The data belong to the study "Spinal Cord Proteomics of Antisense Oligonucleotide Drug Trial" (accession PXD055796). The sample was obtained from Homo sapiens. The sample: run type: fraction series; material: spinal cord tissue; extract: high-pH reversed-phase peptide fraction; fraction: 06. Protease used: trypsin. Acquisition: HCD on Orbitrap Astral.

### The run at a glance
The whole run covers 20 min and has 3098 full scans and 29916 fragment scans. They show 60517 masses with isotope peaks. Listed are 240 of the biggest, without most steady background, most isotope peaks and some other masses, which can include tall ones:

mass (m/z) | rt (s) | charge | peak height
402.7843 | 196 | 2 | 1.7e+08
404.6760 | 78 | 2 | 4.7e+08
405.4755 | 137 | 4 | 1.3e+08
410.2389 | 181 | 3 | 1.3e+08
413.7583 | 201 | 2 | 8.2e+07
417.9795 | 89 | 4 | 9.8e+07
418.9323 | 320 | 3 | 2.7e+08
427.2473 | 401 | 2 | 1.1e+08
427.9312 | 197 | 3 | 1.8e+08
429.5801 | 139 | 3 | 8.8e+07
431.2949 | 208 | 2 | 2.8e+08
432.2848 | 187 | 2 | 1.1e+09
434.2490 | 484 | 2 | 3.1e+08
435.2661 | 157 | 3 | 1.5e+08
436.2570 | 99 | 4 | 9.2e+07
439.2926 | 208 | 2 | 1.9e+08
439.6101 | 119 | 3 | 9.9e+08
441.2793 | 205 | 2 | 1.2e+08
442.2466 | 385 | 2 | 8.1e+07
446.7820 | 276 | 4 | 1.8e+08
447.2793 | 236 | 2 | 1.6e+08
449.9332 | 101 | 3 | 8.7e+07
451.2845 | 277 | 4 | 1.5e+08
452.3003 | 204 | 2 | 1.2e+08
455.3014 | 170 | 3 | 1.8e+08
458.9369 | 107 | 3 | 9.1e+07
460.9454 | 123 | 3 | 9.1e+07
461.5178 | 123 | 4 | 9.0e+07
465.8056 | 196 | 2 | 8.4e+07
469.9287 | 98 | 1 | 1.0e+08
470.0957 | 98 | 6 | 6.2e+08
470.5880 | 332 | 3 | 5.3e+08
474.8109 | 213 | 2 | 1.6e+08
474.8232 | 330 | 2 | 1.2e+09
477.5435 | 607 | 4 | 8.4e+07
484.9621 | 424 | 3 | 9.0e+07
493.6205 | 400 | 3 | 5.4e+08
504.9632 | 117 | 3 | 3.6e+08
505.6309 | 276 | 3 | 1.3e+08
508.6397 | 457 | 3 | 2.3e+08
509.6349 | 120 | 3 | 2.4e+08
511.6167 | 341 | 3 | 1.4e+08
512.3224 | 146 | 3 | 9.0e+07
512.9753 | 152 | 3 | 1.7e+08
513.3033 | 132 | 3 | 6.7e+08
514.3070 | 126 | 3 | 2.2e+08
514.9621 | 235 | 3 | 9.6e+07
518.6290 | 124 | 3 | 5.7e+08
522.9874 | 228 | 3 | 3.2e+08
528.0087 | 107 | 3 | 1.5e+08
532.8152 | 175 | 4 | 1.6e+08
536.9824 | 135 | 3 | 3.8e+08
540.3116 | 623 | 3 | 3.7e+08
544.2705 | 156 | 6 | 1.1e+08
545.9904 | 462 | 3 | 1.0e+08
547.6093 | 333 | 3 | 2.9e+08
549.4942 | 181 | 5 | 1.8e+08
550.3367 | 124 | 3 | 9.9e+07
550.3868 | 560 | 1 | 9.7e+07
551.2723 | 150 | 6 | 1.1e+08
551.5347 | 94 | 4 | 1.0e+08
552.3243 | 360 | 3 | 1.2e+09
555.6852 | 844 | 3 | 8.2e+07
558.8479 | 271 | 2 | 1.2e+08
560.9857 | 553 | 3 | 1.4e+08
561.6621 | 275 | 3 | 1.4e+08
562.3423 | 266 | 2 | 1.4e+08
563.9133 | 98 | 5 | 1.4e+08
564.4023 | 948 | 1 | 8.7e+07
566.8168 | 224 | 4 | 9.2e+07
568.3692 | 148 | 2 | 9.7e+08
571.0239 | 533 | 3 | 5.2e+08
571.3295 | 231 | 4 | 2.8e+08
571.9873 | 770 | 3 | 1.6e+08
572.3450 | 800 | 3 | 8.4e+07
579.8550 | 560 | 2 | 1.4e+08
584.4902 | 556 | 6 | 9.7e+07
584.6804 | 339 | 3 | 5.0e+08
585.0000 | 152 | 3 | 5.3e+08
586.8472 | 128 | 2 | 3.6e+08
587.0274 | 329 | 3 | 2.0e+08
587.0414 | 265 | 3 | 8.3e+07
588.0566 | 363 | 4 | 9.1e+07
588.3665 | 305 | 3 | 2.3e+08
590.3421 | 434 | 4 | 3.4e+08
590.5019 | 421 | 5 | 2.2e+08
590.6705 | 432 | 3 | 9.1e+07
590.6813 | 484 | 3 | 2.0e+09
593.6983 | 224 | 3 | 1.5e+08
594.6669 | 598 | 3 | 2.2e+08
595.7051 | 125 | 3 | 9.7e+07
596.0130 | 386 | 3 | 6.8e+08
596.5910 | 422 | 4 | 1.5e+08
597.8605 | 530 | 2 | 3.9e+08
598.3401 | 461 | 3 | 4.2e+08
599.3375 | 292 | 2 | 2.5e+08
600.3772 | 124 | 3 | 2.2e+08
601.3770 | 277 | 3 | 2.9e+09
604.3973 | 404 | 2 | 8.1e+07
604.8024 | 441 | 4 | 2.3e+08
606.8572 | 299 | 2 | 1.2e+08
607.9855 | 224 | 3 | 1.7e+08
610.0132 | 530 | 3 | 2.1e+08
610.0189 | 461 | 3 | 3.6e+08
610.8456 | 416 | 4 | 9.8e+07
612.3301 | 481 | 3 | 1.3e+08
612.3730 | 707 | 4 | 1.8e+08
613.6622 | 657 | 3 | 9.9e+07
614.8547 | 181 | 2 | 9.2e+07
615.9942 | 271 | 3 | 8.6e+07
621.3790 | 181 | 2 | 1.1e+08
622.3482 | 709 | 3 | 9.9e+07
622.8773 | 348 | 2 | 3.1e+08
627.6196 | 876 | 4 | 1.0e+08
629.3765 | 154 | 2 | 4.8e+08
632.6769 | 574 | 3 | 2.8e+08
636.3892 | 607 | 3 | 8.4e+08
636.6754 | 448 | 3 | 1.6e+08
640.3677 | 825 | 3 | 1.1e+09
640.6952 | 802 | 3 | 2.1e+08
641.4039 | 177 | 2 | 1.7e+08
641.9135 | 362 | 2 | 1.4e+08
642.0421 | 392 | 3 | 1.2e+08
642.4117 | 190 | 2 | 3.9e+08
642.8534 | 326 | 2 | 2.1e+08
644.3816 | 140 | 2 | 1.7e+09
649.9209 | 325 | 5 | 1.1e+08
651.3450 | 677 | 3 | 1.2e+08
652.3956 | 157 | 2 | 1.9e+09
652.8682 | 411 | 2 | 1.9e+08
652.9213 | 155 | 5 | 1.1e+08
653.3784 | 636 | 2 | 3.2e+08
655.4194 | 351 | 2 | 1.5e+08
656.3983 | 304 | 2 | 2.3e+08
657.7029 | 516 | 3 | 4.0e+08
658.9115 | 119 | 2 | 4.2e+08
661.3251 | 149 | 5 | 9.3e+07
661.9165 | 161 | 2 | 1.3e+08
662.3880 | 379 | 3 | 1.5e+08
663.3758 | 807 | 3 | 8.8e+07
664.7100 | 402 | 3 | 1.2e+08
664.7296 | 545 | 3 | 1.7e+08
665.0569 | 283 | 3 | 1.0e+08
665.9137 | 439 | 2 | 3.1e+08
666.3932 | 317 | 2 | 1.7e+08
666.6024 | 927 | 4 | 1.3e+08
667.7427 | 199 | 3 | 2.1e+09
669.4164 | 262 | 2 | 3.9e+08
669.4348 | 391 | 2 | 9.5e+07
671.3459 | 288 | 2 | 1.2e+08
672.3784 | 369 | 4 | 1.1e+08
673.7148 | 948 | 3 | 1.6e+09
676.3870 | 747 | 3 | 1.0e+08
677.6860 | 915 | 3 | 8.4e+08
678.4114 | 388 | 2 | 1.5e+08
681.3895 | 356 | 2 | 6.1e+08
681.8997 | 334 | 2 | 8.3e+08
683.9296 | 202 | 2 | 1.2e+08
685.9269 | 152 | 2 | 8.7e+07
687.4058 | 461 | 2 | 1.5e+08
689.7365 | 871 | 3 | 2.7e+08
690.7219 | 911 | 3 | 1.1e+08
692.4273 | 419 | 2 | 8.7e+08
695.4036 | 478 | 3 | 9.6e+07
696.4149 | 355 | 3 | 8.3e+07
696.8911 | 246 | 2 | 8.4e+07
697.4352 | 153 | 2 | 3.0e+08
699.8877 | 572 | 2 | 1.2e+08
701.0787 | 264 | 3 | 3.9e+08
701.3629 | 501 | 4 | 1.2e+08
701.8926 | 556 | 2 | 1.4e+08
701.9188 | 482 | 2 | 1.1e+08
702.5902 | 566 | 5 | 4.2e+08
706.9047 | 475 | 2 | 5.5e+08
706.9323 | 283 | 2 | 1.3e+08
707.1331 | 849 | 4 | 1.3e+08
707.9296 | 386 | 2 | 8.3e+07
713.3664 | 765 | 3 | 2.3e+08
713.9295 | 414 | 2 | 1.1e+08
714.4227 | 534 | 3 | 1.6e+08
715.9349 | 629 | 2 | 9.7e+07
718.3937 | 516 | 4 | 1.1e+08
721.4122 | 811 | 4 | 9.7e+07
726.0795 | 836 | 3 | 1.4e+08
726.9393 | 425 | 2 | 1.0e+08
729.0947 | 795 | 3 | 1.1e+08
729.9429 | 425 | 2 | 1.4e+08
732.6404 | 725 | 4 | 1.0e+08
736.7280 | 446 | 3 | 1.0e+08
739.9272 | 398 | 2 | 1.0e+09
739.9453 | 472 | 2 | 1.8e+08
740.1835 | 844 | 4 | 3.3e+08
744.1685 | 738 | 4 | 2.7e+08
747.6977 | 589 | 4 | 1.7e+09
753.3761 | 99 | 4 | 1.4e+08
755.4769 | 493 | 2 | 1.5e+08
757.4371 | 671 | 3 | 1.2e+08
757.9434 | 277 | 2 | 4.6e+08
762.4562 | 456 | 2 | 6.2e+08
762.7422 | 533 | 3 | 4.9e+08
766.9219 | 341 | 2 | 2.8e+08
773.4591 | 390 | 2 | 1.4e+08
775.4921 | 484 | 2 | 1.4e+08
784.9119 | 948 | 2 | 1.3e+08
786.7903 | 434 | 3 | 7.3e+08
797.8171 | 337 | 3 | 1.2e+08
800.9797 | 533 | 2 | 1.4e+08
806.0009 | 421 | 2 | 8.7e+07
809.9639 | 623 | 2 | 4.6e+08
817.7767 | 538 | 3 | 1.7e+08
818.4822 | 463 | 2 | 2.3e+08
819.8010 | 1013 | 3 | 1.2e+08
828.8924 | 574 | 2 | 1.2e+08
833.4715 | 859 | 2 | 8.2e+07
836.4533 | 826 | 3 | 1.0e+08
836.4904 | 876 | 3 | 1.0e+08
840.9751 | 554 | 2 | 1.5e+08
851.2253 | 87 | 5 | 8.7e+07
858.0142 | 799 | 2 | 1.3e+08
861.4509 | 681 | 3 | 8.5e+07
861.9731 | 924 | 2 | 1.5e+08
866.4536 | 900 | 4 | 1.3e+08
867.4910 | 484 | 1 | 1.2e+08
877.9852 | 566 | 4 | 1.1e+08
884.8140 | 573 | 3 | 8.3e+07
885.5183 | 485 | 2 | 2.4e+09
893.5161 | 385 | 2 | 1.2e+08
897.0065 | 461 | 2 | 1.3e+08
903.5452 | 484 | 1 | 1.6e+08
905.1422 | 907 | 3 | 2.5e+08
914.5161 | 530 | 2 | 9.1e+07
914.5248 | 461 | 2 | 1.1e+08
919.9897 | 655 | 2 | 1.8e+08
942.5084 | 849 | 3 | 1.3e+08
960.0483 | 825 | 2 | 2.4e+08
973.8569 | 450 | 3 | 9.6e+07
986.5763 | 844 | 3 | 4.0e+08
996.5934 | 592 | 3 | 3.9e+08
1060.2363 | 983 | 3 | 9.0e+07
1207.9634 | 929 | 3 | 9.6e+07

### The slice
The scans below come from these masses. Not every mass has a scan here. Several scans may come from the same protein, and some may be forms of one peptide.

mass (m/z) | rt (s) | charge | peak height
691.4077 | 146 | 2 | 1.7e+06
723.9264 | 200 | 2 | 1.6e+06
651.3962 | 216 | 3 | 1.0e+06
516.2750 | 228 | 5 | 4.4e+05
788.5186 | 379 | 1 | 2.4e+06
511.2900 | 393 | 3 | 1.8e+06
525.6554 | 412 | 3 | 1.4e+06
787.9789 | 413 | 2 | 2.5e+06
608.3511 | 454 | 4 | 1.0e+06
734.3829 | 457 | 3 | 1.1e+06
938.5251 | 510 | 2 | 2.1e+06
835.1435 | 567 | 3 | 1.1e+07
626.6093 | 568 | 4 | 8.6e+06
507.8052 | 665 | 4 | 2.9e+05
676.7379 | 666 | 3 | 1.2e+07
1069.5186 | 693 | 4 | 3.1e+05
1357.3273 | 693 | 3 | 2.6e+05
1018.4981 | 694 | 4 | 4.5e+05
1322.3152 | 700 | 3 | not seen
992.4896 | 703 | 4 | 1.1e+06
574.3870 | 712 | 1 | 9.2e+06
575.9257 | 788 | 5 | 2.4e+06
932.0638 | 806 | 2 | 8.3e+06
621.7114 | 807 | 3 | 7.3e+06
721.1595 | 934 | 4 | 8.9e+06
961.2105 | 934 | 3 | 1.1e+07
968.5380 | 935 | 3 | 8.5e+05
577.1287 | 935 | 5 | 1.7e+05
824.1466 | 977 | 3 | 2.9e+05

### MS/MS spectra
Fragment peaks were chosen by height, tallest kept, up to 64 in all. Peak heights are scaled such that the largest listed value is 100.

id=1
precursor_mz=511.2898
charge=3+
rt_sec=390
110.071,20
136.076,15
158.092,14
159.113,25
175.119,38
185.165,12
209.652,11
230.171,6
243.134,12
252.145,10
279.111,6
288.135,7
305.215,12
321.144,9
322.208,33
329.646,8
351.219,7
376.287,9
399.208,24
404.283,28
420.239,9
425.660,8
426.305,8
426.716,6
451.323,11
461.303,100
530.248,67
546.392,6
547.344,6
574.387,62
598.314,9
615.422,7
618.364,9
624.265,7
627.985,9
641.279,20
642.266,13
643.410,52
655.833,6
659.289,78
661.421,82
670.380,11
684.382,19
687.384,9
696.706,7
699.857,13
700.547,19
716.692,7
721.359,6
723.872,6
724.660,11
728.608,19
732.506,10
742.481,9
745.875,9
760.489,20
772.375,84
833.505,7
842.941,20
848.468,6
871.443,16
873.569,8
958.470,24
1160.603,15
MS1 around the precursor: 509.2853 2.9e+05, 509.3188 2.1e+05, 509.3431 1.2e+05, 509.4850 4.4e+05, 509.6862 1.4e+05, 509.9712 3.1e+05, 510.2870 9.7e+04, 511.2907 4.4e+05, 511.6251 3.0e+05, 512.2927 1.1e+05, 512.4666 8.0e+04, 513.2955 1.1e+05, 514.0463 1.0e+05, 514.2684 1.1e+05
Best candidate: (+304.21)-VGISVLEMSHR (0.99)
From: Phosphoserine aminotransferase (PSAT1, Q9Y617)
Assignments:
461.303: b2
772.375: y6
661.421: b4
659.289: y5
530.248: y4
574.387: b3
643.410: b4-H2O
175.119: y1
404.283: b1
399.208: y3
958.470: y8
110.071: H immonium
641.279: y5-H2O
760.489: b5
871.443: y7
158.092: y1-NH3
642.266: y5-NH3
305.215: intact tag
243.134: int. LE
670.380: b10-H2O²⁺
321.144: y5-H2O²⁺
742.481: b5-H2O
376.287: a1
873.569: b6
546.392: a3

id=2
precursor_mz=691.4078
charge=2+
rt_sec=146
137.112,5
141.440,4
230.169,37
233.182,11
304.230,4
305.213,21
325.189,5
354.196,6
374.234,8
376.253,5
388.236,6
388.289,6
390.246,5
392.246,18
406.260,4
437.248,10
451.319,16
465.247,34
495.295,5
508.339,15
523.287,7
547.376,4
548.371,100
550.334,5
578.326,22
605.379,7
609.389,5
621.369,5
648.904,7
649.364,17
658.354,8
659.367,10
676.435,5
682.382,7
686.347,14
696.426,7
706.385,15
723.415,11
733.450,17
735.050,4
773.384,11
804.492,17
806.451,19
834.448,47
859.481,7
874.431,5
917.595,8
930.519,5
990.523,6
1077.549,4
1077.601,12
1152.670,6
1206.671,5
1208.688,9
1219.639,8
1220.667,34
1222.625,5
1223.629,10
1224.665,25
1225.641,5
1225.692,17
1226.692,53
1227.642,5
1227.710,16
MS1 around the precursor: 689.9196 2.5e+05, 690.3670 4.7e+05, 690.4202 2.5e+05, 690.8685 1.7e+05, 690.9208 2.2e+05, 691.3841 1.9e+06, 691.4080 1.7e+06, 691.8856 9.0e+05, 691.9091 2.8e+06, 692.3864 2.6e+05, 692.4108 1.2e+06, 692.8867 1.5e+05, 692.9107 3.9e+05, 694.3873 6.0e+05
Best candidate: (+304.21)-C(+57.02)LAGQPK(+304.21) (0.99)
From: Neurofibromin (NF1, P21359)
Assignments:
548.371: y2
834.448: b5
465.247: b1
578.326: b2
305.213: intact tag
806.451: a5
649.364: b3
733.450: y4
804.492: y5
451.319: y1
706.385: b4
437.248: a1
550.334: a2
676.435: y3
621.369: a3

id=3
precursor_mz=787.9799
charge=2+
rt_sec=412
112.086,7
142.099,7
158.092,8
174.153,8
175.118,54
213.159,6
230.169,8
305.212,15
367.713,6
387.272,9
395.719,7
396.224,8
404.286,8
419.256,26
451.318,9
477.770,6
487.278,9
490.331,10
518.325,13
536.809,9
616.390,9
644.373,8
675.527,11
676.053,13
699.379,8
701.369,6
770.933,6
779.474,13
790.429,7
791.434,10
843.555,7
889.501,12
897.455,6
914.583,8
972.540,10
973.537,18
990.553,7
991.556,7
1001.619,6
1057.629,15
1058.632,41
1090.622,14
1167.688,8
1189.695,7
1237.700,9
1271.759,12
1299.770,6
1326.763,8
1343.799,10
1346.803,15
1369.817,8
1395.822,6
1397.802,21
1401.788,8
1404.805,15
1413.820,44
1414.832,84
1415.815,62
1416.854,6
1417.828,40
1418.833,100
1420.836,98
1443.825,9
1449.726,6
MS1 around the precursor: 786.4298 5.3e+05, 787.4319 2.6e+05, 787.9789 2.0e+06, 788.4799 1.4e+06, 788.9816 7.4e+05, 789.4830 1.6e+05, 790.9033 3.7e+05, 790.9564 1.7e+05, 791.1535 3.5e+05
Best candidate: (+304.21)-NVGSAGVTVVIVR (0.99)
From: Phosphoserine aminotransferase (PSAT1, Q9Y617)
Assignments:
175.118: y1
419.256: b1
973.537: b8-NH3
1057.629: y11
305.212: intact tag
518.325: b2
779.474: precursor-NH3²⁺
889.501: b7
490.331: a2
972.540: b8-H2O
387.272: y3
158.092: y1-NH3
644.373: b4-H2O
991.556: b8 iso1
790.429: b6
990.553: b8
112.086: R-NH3 immonium

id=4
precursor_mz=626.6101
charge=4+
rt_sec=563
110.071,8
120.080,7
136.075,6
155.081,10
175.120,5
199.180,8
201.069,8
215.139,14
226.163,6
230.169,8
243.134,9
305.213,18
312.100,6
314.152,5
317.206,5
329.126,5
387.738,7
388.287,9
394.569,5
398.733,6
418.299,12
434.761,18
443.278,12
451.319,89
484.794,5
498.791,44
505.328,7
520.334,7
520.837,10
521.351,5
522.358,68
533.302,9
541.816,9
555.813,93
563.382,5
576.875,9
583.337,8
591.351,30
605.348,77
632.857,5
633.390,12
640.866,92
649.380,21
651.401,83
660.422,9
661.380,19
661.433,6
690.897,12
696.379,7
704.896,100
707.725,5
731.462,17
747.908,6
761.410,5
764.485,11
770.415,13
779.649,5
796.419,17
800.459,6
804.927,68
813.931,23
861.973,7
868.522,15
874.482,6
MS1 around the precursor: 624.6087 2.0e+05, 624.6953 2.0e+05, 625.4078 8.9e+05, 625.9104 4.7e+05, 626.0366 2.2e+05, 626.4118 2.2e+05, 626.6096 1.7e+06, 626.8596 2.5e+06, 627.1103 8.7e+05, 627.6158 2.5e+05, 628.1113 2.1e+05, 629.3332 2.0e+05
Best candidate: (+304.21)-ILEAHQNVAQMSLIEAK(+304.21) (0.99)
From: Fermitin family homolog 2 (FERMT2, Q96AC1)
Assignments:
704.896: b10²⁺
555.813: b7²⁺
640.866: b9²⁺
451.319: y1
651.401: y3
605.348: b8²⁺
804.927: b12-H2O²⁺
522.358: y2
498.791: b6²⁺
813.931: b12²⁺
434.761: b5²⁺
305.213: intact tag
731.462: b4
868.522: b5
215.139: int. LE-CO
770.415: b11²⁺
633.390: y3-H2O
418.299: b1
764.485: y4
243.134: int. LE
660.422: b3
110.071: H immonium
505.328: y2-NH3
696.379: b10-NH3²⁺
226.163: y1²⁺
761.410: b11-H2O²⁺

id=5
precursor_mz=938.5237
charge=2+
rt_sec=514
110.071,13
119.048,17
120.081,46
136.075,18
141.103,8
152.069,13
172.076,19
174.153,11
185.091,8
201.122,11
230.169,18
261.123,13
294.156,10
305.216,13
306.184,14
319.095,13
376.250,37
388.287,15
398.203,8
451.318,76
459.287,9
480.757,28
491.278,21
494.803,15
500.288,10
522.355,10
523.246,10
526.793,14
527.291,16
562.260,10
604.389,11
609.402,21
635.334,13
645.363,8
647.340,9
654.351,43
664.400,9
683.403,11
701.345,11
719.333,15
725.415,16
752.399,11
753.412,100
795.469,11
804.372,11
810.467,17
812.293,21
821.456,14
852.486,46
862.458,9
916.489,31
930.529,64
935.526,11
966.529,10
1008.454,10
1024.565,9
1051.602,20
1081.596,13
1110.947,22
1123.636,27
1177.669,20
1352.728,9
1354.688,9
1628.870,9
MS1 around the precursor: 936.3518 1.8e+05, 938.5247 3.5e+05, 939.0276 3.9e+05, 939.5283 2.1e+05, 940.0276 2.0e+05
Best candidate: (+304.21)-ADYVVTGAWSAK(+304.21) (0.99)
From: Phosphoserine aminotransferase (PSAT1, Q9Y617)
Assignments:
753.412: b4
451.318: y1
852.486: b5
654.351: b3
376.250: b1
1123.636: y8
491.278: b2
136.075: Y immonium
725.415: a4
305.216: intact tag
1081.596: b8
935.526: b6-H2O
795.469: y4
522.355: y2
1024.565: y7
1354.688: b10

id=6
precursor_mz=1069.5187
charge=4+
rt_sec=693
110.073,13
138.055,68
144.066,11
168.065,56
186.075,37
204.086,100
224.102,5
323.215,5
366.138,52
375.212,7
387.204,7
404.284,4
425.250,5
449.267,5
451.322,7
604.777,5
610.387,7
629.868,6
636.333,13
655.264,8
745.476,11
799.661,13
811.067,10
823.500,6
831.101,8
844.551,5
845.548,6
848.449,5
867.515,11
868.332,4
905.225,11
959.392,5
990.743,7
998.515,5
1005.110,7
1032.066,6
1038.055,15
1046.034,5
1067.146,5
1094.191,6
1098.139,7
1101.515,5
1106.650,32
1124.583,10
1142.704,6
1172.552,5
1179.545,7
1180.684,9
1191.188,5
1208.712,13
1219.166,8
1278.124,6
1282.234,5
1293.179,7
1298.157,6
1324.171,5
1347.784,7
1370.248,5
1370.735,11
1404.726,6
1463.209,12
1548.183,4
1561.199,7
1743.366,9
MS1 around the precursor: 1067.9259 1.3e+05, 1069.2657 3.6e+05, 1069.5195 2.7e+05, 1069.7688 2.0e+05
Best candidate: (+304.21)-VDIIVANLTVTDK(+304.21), glycosylated (about 2264 Da of glycan, composition uncertain), taking the precursor as the M+2 isotope peak (0.90)
From: Cadherin-2 (CDH2, P19022)
Assignments:
204.086: oxonium HexNAc
138.055: oxonium HexNAc fragment
168.065: oxonium HexNAc-2H2O
366.138: oxonium HexHexNAc
186.075: oxonium HexNAc-H2O
1106.650: Y1²⁺
144.066: oxonium HexNAc fragment
867.515: y5
745.476: b4
451.322: y1
1005.110: Y0²⁺
1142.704: b8
425.250: y5-H2O²⁺
844.551: b5
1370.248: Y4²⁺
404.284: b1

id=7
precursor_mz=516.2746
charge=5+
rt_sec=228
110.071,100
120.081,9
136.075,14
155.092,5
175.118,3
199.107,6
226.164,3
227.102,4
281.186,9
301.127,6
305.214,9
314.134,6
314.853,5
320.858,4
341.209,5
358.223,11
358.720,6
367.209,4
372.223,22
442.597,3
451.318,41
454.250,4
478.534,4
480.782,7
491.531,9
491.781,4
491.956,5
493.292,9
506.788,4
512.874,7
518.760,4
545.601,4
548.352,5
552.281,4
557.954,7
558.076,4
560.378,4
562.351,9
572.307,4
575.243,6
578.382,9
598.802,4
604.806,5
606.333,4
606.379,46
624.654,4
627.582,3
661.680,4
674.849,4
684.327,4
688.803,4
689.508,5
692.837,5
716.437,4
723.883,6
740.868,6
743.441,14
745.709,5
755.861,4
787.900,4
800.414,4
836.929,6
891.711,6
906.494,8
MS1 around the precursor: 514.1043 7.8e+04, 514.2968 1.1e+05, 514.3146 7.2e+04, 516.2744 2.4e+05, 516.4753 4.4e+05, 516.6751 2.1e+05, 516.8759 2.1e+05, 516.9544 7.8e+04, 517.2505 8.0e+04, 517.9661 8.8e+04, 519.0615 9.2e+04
Best candidate: (+304.21)-TSLHYPESFNHPFHQK(+304.21) (0.99)
From: Trafficking protein particle complex subunit 8 (TRAPPC8, Q9Y2L5)
Assignments:
110.071: H immonium
606.379: b3
451.318: y1
372.223: b4²⁺
136.075: Y immonium
743.441: b4
120.081: F immonium
562.351: y2-NH3
578.382: a3
493.292: b2
305.214: intact tag
906.494: b5
512.874: precursor-NH3⁵⁺
557.954: y11³⁺
480.782: y5²⁺
740.868: b10²⁺
301.127: int. HY
358.720: y3²⁺
199.107: int. PE-CO
575.243: int. PESFN
314.134: int. PES
320.858: y5³⁺
716.437: y3
787.900: y10²⁺
227.102: int. PE
674.849: b9-H2O²⁺
606.333: y7²⁺
226.164: y1²⁺

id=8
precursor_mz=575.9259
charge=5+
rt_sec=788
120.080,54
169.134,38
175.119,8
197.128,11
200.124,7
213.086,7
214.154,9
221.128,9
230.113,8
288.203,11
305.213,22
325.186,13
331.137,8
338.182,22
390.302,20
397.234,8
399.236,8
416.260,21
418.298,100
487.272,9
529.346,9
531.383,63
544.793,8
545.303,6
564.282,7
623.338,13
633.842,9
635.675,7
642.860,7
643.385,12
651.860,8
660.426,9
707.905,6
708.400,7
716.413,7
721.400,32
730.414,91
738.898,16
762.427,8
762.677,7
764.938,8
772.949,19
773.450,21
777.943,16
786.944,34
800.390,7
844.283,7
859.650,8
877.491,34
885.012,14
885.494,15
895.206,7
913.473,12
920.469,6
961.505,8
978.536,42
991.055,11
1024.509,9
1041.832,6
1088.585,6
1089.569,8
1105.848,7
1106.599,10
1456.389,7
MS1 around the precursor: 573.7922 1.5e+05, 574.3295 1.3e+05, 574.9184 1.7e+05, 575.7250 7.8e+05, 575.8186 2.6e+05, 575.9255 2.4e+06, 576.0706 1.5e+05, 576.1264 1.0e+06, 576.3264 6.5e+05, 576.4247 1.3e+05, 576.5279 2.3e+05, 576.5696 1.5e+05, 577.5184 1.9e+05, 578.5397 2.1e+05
Best candidate: no reliable match

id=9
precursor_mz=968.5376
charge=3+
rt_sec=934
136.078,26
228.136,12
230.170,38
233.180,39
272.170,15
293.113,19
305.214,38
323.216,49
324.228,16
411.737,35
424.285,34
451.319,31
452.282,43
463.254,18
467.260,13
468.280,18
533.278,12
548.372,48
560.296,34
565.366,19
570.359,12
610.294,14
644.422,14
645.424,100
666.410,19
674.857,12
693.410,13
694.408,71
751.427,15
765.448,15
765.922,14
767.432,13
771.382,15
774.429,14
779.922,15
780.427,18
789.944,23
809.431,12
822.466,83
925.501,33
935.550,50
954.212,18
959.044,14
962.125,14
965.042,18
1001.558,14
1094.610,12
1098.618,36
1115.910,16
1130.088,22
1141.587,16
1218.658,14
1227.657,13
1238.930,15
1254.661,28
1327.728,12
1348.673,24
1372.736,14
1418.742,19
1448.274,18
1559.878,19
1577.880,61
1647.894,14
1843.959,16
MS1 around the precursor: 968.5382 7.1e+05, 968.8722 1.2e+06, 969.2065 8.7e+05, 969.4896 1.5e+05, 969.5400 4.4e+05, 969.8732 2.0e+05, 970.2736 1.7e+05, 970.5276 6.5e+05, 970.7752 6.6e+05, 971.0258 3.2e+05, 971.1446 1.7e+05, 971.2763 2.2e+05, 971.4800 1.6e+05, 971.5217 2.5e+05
Best candidate: no confident match

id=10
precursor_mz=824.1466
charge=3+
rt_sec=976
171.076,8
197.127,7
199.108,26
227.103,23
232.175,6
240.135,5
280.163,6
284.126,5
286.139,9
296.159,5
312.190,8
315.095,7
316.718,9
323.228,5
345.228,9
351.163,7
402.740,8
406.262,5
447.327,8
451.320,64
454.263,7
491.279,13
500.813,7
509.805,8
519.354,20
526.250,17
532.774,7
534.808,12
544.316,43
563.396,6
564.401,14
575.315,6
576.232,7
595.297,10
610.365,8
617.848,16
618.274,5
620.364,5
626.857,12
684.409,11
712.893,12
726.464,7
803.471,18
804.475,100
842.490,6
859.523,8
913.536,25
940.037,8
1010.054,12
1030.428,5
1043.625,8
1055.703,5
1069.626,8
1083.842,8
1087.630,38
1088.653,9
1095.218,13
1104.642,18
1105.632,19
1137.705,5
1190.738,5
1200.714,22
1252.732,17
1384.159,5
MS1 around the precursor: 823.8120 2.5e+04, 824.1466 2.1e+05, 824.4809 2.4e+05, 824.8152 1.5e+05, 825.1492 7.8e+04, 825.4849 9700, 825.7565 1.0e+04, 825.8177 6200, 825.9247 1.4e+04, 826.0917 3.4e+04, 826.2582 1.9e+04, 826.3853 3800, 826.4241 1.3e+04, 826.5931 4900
Best candidate: (+304.21)-TILGDITSIPELADYIK(+304.21) (0.99)
From: Fermitin family homolog 2 (FERMT2, Q96AC1)
Assignments:
804.475: b5
451.320: y1
1087.630: b8-H2O
199.108: int. PE-CO
913.536: y5
227.103: int. PE
1200.714: b9-H2O
519.354: b2
1105.632: b8
1252.732: y8
526.250: int. PELAD
617.848: y8-H2O²⁺
564.401: y2
626.857: y8²⁺
286.139: int. LGD
842.490: y4
406.262: b1

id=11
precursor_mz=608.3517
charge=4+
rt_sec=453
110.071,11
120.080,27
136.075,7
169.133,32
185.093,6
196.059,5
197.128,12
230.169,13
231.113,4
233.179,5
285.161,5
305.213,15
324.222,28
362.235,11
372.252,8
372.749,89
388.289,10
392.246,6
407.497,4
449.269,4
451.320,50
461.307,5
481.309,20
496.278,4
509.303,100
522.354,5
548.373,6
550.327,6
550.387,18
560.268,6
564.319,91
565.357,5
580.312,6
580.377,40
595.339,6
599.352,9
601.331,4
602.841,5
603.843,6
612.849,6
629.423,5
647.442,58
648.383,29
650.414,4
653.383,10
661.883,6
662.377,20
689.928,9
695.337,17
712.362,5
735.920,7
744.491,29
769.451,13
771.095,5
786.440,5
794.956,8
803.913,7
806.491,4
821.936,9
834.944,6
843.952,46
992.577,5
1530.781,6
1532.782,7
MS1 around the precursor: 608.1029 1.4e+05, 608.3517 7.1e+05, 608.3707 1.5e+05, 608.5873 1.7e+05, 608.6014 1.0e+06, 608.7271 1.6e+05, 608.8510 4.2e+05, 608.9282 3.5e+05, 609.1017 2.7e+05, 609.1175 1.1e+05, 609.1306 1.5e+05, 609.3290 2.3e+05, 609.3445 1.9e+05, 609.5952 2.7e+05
Best candidate: (+304.21)-SGMDK(+304.21)PVFTDPPVK(+304.21) (0.99)
From: Peptidyl-prolyl cis-trans isomerase NIMA-interacting 4 (PIN4, Q9Y237)
Assignments:
564.319: b5²⁺
372.749: y4²⁺
647.442: y3
451.320: y1
843.952: b10²⁺
169.133: int. PV-CO
744.491: y4
324.222: y3²⁺
120.080: F immonium
662.377: b7²⁺
550.387: y2
695.337: b4
305.213: intact tag
197.128: int. PV
653.383: b7-H2O²⁺
735.920: b8²⁺
580.312: b3
603.843: precursor-H2O⁴⁺
834.944: b10-H2O²⁺
392.246: b1
595.339: y8-NH3²⁺
560.268: int. PVFTD
612.849: b6²⁺
786.440: b9²⁺
449.269: b2

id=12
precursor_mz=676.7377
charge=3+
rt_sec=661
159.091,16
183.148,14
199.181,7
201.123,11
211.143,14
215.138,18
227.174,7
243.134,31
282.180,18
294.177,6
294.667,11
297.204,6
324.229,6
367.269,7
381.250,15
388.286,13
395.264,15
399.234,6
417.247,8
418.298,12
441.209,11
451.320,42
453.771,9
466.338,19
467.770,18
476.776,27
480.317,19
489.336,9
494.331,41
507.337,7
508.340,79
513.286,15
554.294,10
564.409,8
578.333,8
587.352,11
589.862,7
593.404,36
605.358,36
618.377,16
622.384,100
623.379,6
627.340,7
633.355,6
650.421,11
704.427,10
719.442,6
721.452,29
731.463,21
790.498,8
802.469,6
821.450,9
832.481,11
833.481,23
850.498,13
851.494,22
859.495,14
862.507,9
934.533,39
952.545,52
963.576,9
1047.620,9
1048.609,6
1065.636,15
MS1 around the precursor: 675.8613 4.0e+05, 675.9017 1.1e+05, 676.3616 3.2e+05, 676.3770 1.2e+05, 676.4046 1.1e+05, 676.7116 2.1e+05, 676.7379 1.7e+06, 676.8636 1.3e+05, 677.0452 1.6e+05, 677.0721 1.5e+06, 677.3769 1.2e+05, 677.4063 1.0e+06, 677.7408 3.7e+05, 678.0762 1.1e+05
Best candidate: LPLAVVGSNTIIEVNGK(+304.21) (0.90) / PLLAVVGSNTIIEVNGK(+304.21) (0.05)
From: Septin-7 (SEPTIN7, Q16181)
Assignments, assuming the first:
622.384: y3
508.340: y2
952.545: b10
451.320: y1
494.331: b5
934.533: b10-H2O
593.404: b6
605.358: y3-NH3
243.134: int. IE
721.452: y4
833.481: b9-H2O
851.494: b9
480.317: int. PLAVV
466.338: a5
282.180: int. PLA
215.138: int. TI
1065.636: b11
395.264: b4
381.250: int. PLAV
183.148: a2
211.143: b2
850.498: y5
832.481: y5-H2O
650.421: b7
704.427: y4-NH3
1047.620: b11-H2O
963.576: y6
227.174: int. II
199.181: int. II-CO
367.269: a4
719.442: b8-H2O
1048.609: b11-NH3
324.229: b3

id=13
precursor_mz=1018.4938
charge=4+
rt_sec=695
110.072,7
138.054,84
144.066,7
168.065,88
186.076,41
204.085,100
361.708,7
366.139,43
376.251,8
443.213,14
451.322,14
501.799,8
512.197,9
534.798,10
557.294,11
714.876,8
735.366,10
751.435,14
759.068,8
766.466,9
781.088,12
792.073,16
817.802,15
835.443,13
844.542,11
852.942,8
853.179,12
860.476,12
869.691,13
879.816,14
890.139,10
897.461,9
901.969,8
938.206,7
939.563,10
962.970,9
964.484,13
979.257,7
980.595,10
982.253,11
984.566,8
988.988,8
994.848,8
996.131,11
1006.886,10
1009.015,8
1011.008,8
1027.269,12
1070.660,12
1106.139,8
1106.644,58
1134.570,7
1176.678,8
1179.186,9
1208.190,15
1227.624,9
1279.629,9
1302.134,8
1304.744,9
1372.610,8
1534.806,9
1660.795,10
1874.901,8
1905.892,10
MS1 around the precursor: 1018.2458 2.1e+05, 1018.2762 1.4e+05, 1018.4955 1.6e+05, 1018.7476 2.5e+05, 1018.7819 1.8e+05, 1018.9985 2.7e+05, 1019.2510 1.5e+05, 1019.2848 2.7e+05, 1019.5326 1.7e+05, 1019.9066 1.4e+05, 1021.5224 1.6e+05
Best candidate: (+304.21)-VDIIVANLTVTDK(+304.21), glycosylated (about 2061 Da of glycan, composition uncertain), taking the precursor as the M+1 isotope peak (0.90)
From: Cadherin-2 (CDH2, P19022)
Assignments:
204.085: oxonium HexNAc
168.065: oxonium HexNAc-2H2O
138.054: oxonium HexNAc fragment
1106.644: Y1²⁺
366.139: oxonium HexHexNAc
186.076: oxonium HexNAc-H2O
1208.190: Y2²⁺
451.322: y1
844.542: b5
980.595: y6
512.197: oxonium HexHexNAcFuc
766.466: y4
144.066: oxonium HexNAc fragment

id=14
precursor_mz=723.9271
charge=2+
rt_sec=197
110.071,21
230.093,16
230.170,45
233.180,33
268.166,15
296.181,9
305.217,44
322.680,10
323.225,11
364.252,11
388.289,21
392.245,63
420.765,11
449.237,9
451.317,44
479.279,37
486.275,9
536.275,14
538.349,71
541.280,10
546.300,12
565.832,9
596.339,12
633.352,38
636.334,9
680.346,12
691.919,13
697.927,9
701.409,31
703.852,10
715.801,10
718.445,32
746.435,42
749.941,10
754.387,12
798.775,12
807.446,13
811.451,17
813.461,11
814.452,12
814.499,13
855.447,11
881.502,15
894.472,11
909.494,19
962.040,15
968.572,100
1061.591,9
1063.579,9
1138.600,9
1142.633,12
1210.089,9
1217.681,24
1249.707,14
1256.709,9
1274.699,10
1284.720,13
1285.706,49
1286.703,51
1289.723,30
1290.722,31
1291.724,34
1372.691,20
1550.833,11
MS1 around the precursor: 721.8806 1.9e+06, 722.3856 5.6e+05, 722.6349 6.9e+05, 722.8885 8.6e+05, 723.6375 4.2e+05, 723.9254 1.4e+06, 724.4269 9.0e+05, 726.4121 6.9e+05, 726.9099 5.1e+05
Best candidate: (+304.21)-SSPGLYSK(+304.21) (0.99)
From: Fermitin family homolog 2 (FERMT2, Q96AC1)
Assignments:
968.572: y6
538.349: y2
392.245: b1
451.317: y1
746.435: b5
633.352: b4
479.279: b2
718.445: a5
701.409: y3
909.494: b6
268.166: int. PGL
881.502: a6
814.499: y4
364.252: a1

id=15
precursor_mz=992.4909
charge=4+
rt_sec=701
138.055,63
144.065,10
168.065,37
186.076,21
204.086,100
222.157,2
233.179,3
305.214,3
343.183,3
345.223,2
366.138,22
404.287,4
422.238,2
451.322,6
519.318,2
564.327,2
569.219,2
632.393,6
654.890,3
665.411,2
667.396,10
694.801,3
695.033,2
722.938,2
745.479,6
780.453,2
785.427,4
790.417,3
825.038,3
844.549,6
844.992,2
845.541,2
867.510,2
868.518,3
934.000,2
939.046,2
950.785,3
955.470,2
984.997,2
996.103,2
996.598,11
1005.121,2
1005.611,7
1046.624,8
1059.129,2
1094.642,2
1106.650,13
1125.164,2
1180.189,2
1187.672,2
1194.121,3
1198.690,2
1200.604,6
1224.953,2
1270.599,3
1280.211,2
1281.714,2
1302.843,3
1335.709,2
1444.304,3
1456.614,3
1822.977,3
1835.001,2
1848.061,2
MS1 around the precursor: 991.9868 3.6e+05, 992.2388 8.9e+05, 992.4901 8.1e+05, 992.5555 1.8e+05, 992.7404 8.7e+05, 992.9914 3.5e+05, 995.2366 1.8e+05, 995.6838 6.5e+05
Best candidate: (+304.21)-VDIIVANLTVTDK(+304.21) carrying about 1956 Da of N-glycan of unsettled composition, taking the precursor as the M+2 isotope peak (0.90)
From: Cadherin-2 (CDH2, P19022)
Assignments:
204.086: oxonium HexNAc
138.055: oxonium HexNAc fragment
168.065: oxonium HexNAc-2H2O
366.138: oxonium HexHexNAc
186.076: oxonium HexNAc-H2O
1106.650: Y1²⁺
144.065: oxonium HexNAc fragment
667.396: y3
745.479: b4
844.549: b5
632.393: b3
451.322: y1
404.287: b1
305.214: intact tag
867.510: y5
1005.121: Y0²⁺
519.318: b2
1094.642: y7

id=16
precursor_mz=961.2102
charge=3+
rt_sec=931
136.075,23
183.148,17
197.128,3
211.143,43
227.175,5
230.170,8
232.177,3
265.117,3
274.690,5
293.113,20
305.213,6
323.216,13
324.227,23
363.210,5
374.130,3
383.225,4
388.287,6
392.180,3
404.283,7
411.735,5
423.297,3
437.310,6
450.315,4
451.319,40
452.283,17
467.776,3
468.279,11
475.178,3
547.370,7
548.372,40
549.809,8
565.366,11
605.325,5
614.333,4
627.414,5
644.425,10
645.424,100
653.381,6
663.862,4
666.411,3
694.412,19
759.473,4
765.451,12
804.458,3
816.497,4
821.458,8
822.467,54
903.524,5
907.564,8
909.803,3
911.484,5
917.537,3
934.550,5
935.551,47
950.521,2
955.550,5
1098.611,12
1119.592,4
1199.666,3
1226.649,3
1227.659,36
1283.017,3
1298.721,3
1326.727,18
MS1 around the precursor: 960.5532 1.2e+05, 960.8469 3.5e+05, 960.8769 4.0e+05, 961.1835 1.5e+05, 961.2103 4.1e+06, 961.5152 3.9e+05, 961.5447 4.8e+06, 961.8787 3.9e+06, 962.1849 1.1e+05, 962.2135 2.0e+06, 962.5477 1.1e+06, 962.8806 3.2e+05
Best candidate: (+304.21)-FLEAGIYEVPIIITDSGNPPK(+304.21) (0.99)
From: Cadherin-2 (CDH2, P19022)
Assignments:
645.424: y3
822.467: b5
935.551: b6
211.143: int. PI
451.319: y1
548.372: y2
1227.659: b8
324.227: int. PII
136.075: Y immonium
293.113: int. YE
694.412: b3
1326.727: b9
183.148: int. PI-CO
452.283: b1
323.216: y3²⁺
765.451: b4
1098.611: b7
565.366: b2
305.213: intact tag
437.310: int. PIII
274.690: y2²⁺
903.524: y6
627.414: y3-H2O
227.175: int. II
816.497: y5
759.473: y4
1119.592: y8
423.297: int. VPII
265.117: int. YE-CO
917.537: b6-H2O
1199.666: a8
197.128: int. VP
374.130: int. DSGN
392.180: int. YEV
666.411: a3
804.458: b5-H2O

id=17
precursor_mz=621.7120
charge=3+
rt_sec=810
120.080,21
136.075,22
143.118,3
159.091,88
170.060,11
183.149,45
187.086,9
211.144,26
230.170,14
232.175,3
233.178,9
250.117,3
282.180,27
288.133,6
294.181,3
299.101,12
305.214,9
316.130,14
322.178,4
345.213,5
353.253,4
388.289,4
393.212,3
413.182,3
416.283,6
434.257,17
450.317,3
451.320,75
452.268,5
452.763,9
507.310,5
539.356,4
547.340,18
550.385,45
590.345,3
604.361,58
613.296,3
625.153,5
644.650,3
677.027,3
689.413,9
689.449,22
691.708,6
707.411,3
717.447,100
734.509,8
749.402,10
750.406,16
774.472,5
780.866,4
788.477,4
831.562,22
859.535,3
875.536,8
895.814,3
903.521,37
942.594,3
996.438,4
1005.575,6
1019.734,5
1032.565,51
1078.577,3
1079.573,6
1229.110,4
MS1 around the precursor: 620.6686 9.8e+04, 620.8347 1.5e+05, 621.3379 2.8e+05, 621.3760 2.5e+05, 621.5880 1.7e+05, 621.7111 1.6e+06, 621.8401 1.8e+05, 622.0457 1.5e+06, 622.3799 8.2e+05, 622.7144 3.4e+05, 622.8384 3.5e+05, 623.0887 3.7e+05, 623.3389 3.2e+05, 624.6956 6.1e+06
Best candidate: (+304.21)-ELGIWEPLAVK(+304.21) (0.99)
From: T-complex protein 1 subunit gamma (CCT3, P49368)
Assignments:
717.447: b4
159.091: W immonium
451.320: y1
604.361: b3
1032.565: b6
550.385: y2
183.149: int. PL-CO
903.521: b5
282.180: int. PLA
211.144: int. PL
689.449: a4
831.562: y5
547.340: b2
434.257: b1
316.130: int. WE
305.214: intact tag
734.509: y4
875.536: a5
416.283: y5²⁺
288.133: int. WE-CO
942.594: y6-H2O
413.182: int. WEP

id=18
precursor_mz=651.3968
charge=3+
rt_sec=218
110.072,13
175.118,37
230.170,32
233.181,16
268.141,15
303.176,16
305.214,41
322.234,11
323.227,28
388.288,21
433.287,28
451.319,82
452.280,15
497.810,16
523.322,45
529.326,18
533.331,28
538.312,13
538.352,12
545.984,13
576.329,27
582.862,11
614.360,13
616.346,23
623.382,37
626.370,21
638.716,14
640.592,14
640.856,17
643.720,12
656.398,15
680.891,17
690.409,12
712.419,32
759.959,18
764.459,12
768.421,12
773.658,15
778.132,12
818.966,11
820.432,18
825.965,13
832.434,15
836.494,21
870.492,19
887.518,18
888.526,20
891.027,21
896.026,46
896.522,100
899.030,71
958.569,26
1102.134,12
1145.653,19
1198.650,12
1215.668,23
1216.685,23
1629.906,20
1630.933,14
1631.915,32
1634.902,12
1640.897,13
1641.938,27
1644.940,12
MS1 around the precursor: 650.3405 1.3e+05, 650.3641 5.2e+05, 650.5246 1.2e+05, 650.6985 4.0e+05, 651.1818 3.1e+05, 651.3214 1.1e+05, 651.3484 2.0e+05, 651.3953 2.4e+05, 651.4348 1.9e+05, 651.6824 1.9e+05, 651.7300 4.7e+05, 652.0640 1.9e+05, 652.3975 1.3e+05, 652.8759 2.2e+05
Best candidate: (+304.21)-K(+304.21)QEAVSATIIQR (0.99)
From: Sodium channel protein type 7 subunit alpha (SCN7A, Q01118)
Assignments:
305.214: intact tag
175.118: y1
712.419: b8²⁺
533.331: b4²⁺
433.287: b2²⁺
958.569: y9
1215.668: y11
626.370: b6²⁺
870.492: y8-NH3
759.959: b9-H2O²⁺
887.518: y8
303.176: y2
497.810: b3²⁺
1198.650: y11-NH3
582.862: b5²⁺

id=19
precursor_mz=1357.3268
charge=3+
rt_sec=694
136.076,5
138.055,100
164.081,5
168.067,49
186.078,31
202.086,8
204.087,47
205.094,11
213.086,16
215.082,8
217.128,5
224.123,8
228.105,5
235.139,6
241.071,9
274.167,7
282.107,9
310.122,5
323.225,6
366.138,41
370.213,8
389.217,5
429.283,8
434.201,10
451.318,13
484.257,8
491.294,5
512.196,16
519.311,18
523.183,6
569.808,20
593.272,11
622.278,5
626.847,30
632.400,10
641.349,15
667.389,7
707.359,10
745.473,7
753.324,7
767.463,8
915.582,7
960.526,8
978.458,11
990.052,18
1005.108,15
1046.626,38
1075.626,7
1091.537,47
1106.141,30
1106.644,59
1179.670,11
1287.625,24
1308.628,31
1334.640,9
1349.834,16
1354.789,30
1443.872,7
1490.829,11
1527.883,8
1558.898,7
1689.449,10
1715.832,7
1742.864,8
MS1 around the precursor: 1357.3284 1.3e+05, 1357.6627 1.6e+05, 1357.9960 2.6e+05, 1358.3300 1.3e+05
Best candidate: (+304.21)-VDIIVANLTVTDK(+304.21) plus an N-glycan near 2061 Da; its composition is open (0.90)
From: Cadherin-2 (CDH2, P19022)
Assignments:
138.055: oxonium HexNAc fragment
1106.644: Y1²⁺
168.067: oxonium HexNAc-2H2O
204.087: oxonium HexNAc
366.138: oxonium HexHexNAc
186.078: oxonium HexNAc-H2O
519.311: b2
512.196: oxonium HexHexNAcFuc
1005.108: Y0²⁺
451.318: y1
1179.670: Y1+Fuc²⁺
632.400: b3
745.473: b4
915.582: b6
1558.898: b12
667.389: y3
1443.872: b11

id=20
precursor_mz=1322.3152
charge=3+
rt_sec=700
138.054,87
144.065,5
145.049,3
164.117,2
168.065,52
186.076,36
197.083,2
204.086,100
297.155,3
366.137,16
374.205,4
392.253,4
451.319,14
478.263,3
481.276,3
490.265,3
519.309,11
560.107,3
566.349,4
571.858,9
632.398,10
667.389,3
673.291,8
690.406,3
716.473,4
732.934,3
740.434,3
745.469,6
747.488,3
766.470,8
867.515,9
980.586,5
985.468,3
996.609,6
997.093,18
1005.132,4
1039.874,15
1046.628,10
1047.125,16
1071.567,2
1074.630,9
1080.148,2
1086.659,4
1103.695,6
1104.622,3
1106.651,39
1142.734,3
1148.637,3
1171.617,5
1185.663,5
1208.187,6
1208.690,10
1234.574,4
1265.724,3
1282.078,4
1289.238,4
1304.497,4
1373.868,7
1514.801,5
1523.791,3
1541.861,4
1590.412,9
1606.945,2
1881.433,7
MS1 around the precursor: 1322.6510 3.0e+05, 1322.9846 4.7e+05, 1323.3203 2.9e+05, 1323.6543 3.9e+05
Best candidate: (+304.21)-VDIIVANLTVTDK(+304.21) with an N-glycan of about 1956 Da, composition not settled (0.90)
From: Cadherin-2 (CDH2, P19022)
Assignments:
204.086: oxonium HexNAc
138.054: oxonium HexNAc fragment
168.065: oxonium HexNAc-2H2O
1106.651: Y1²⁺
186.076: oxonium HexNAc-H2O
366.137: oxonium HexHexNAc
451.319: y1
519.309: b2
1208.690: Y2²⁺ iso1
632.398: b3
867.515: y5
766.470: y4
1208.187: Y2²⁺
745.469: b4
144.065: oxonium HexNAc fragment
980.586: y6
1289.238: Y3²⁺
1541.861: b12-NH3
566.349: y2
667.389: y3
1148.637: y8-NH3

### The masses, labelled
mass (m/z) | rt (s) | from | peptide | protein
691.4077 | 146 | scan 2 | (+304.21)-C(+57.02)LAGQPK(+304.21) | NF1
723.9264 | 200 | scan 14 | (+304.21)-SSPGLYSK(+304.21) | FERMT2
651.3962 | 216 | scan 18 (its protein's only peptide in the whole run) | (+304.21)-K(+304.21)QEAVSATIIQR | SCN7A (rests on one peptide)
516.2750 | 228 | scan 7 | (+304.21)-TSLHYPESFNHPFHQK(+304.21) | TRAPPC8
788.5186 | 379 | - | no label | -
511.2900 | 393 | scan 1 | (+304.21)-VGISVLEMSHR | PSAT1
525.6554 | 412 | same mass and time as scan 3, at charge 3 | (+304.21)-NVGSAGVTVVIVR | PSAT1
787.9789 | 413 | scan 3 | (+304.21)-NVGSAGVTVVIVR | PSAT1
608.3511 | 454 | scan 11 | (+304.21)-SGMDK(+304.21)PVFTDPPVK(+304.21) | PIN4
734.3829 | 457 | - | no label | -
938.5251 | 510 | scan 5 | (+304.21)-ADYVVTGAWSAK(+304.21) | PSAT1
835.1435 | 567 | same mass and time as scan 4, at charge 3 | (+304.21)-ILEAHQNVAQMSLIEAK(+304.21) | FERMT2
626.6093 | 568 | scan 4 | (+304.21)-ILEAHQNVAQMSLIEAK(+304.21) | FERMT2
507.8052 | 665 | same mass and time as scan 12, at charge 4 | LPLAVVGSNTIIEVNGK(+304.21) | SEPTIN7
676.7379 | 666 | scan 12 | LPLAVVGSNTIIEVNGK(+304.21) | SEPTIN7
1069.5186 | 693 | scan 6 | (+304.21)-VDIIVANLTVTDK(+304.21), glycosylated (about 2264 Da of glycan, composition uncertain), taking the precursor as the M+2 isotope peak | CDH2
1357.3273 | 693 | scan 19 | (+304.21)-VDIIVANLTVTDK(+304.21) carrying about 2061 Da of N-glycan of unsettled composition | CDH2
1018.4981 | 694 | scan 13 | (+304.21)-VDIIVANLTVTDK(+304.21), glycosylated (about 2061 Da of glycan, composition uncertain), taking the precursor as the M+1 isotope peak | CDH2
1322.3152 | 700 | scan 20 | (+304.21)-VDIIVANLTVTDK(+304.21) with an N-glycan of about 1956 Da, composition not settled | CDH2
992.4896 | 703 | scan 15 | (+304.21)-VDIIVANLTVTDK(+304.21) plus an N-glycan near 1956 Da; its composition is open, taking the precursor as the M+2 isotope peak | CDH2
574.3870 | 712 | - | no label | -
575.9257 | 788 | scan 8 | no label | -
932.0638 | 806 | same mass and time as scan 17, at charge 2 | (+304.21)-ELGIWEPLAVK(+304.21) | CCT3
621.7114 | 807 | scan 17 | (+304.21)-ELGIWEPLAVK(+304.21) | CCT3
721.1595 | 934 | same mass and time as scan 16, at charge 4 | (+304.21)-FLEAGIYEVPIIITDSGNPPK(+304.21) | CDH2
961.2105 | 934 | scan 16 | (+304.21)-FLEAGIYEVPIIITDSGNPPK(+304.21) | CDH2
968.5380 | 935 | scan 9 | no label | -
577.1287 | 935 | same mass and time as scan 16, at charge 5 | (+304.21)-FLEAGIYEVPIIITDSGNPPK(+304.21) | CDH2
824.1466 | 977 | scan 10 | (+304.21)-TILGDITSIPELADYIK(+304.21) | FERMT2

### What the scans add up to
- Scans 1, 3 and 5: 3 peptides of Phosphoserine aminotransferase (PSAT1, Q9Y617). These scans cover residues 35-45, 99-110 and 201-213 of its 370 residues.
- Scans 4, 10 and 14: 3 peptides of Fermitin family homolog 2 (FERMT2, Q96AC1). These scans cover residues 180-187, 364-380 and 539-555 of its 680 residues.
- Scans 6, 13, 15, 16, 19 and 20: 2 peptides of Cadherin-2 (CDH2, P19022). These scans cover residues 396-408 and 670-690 of its 906 residues.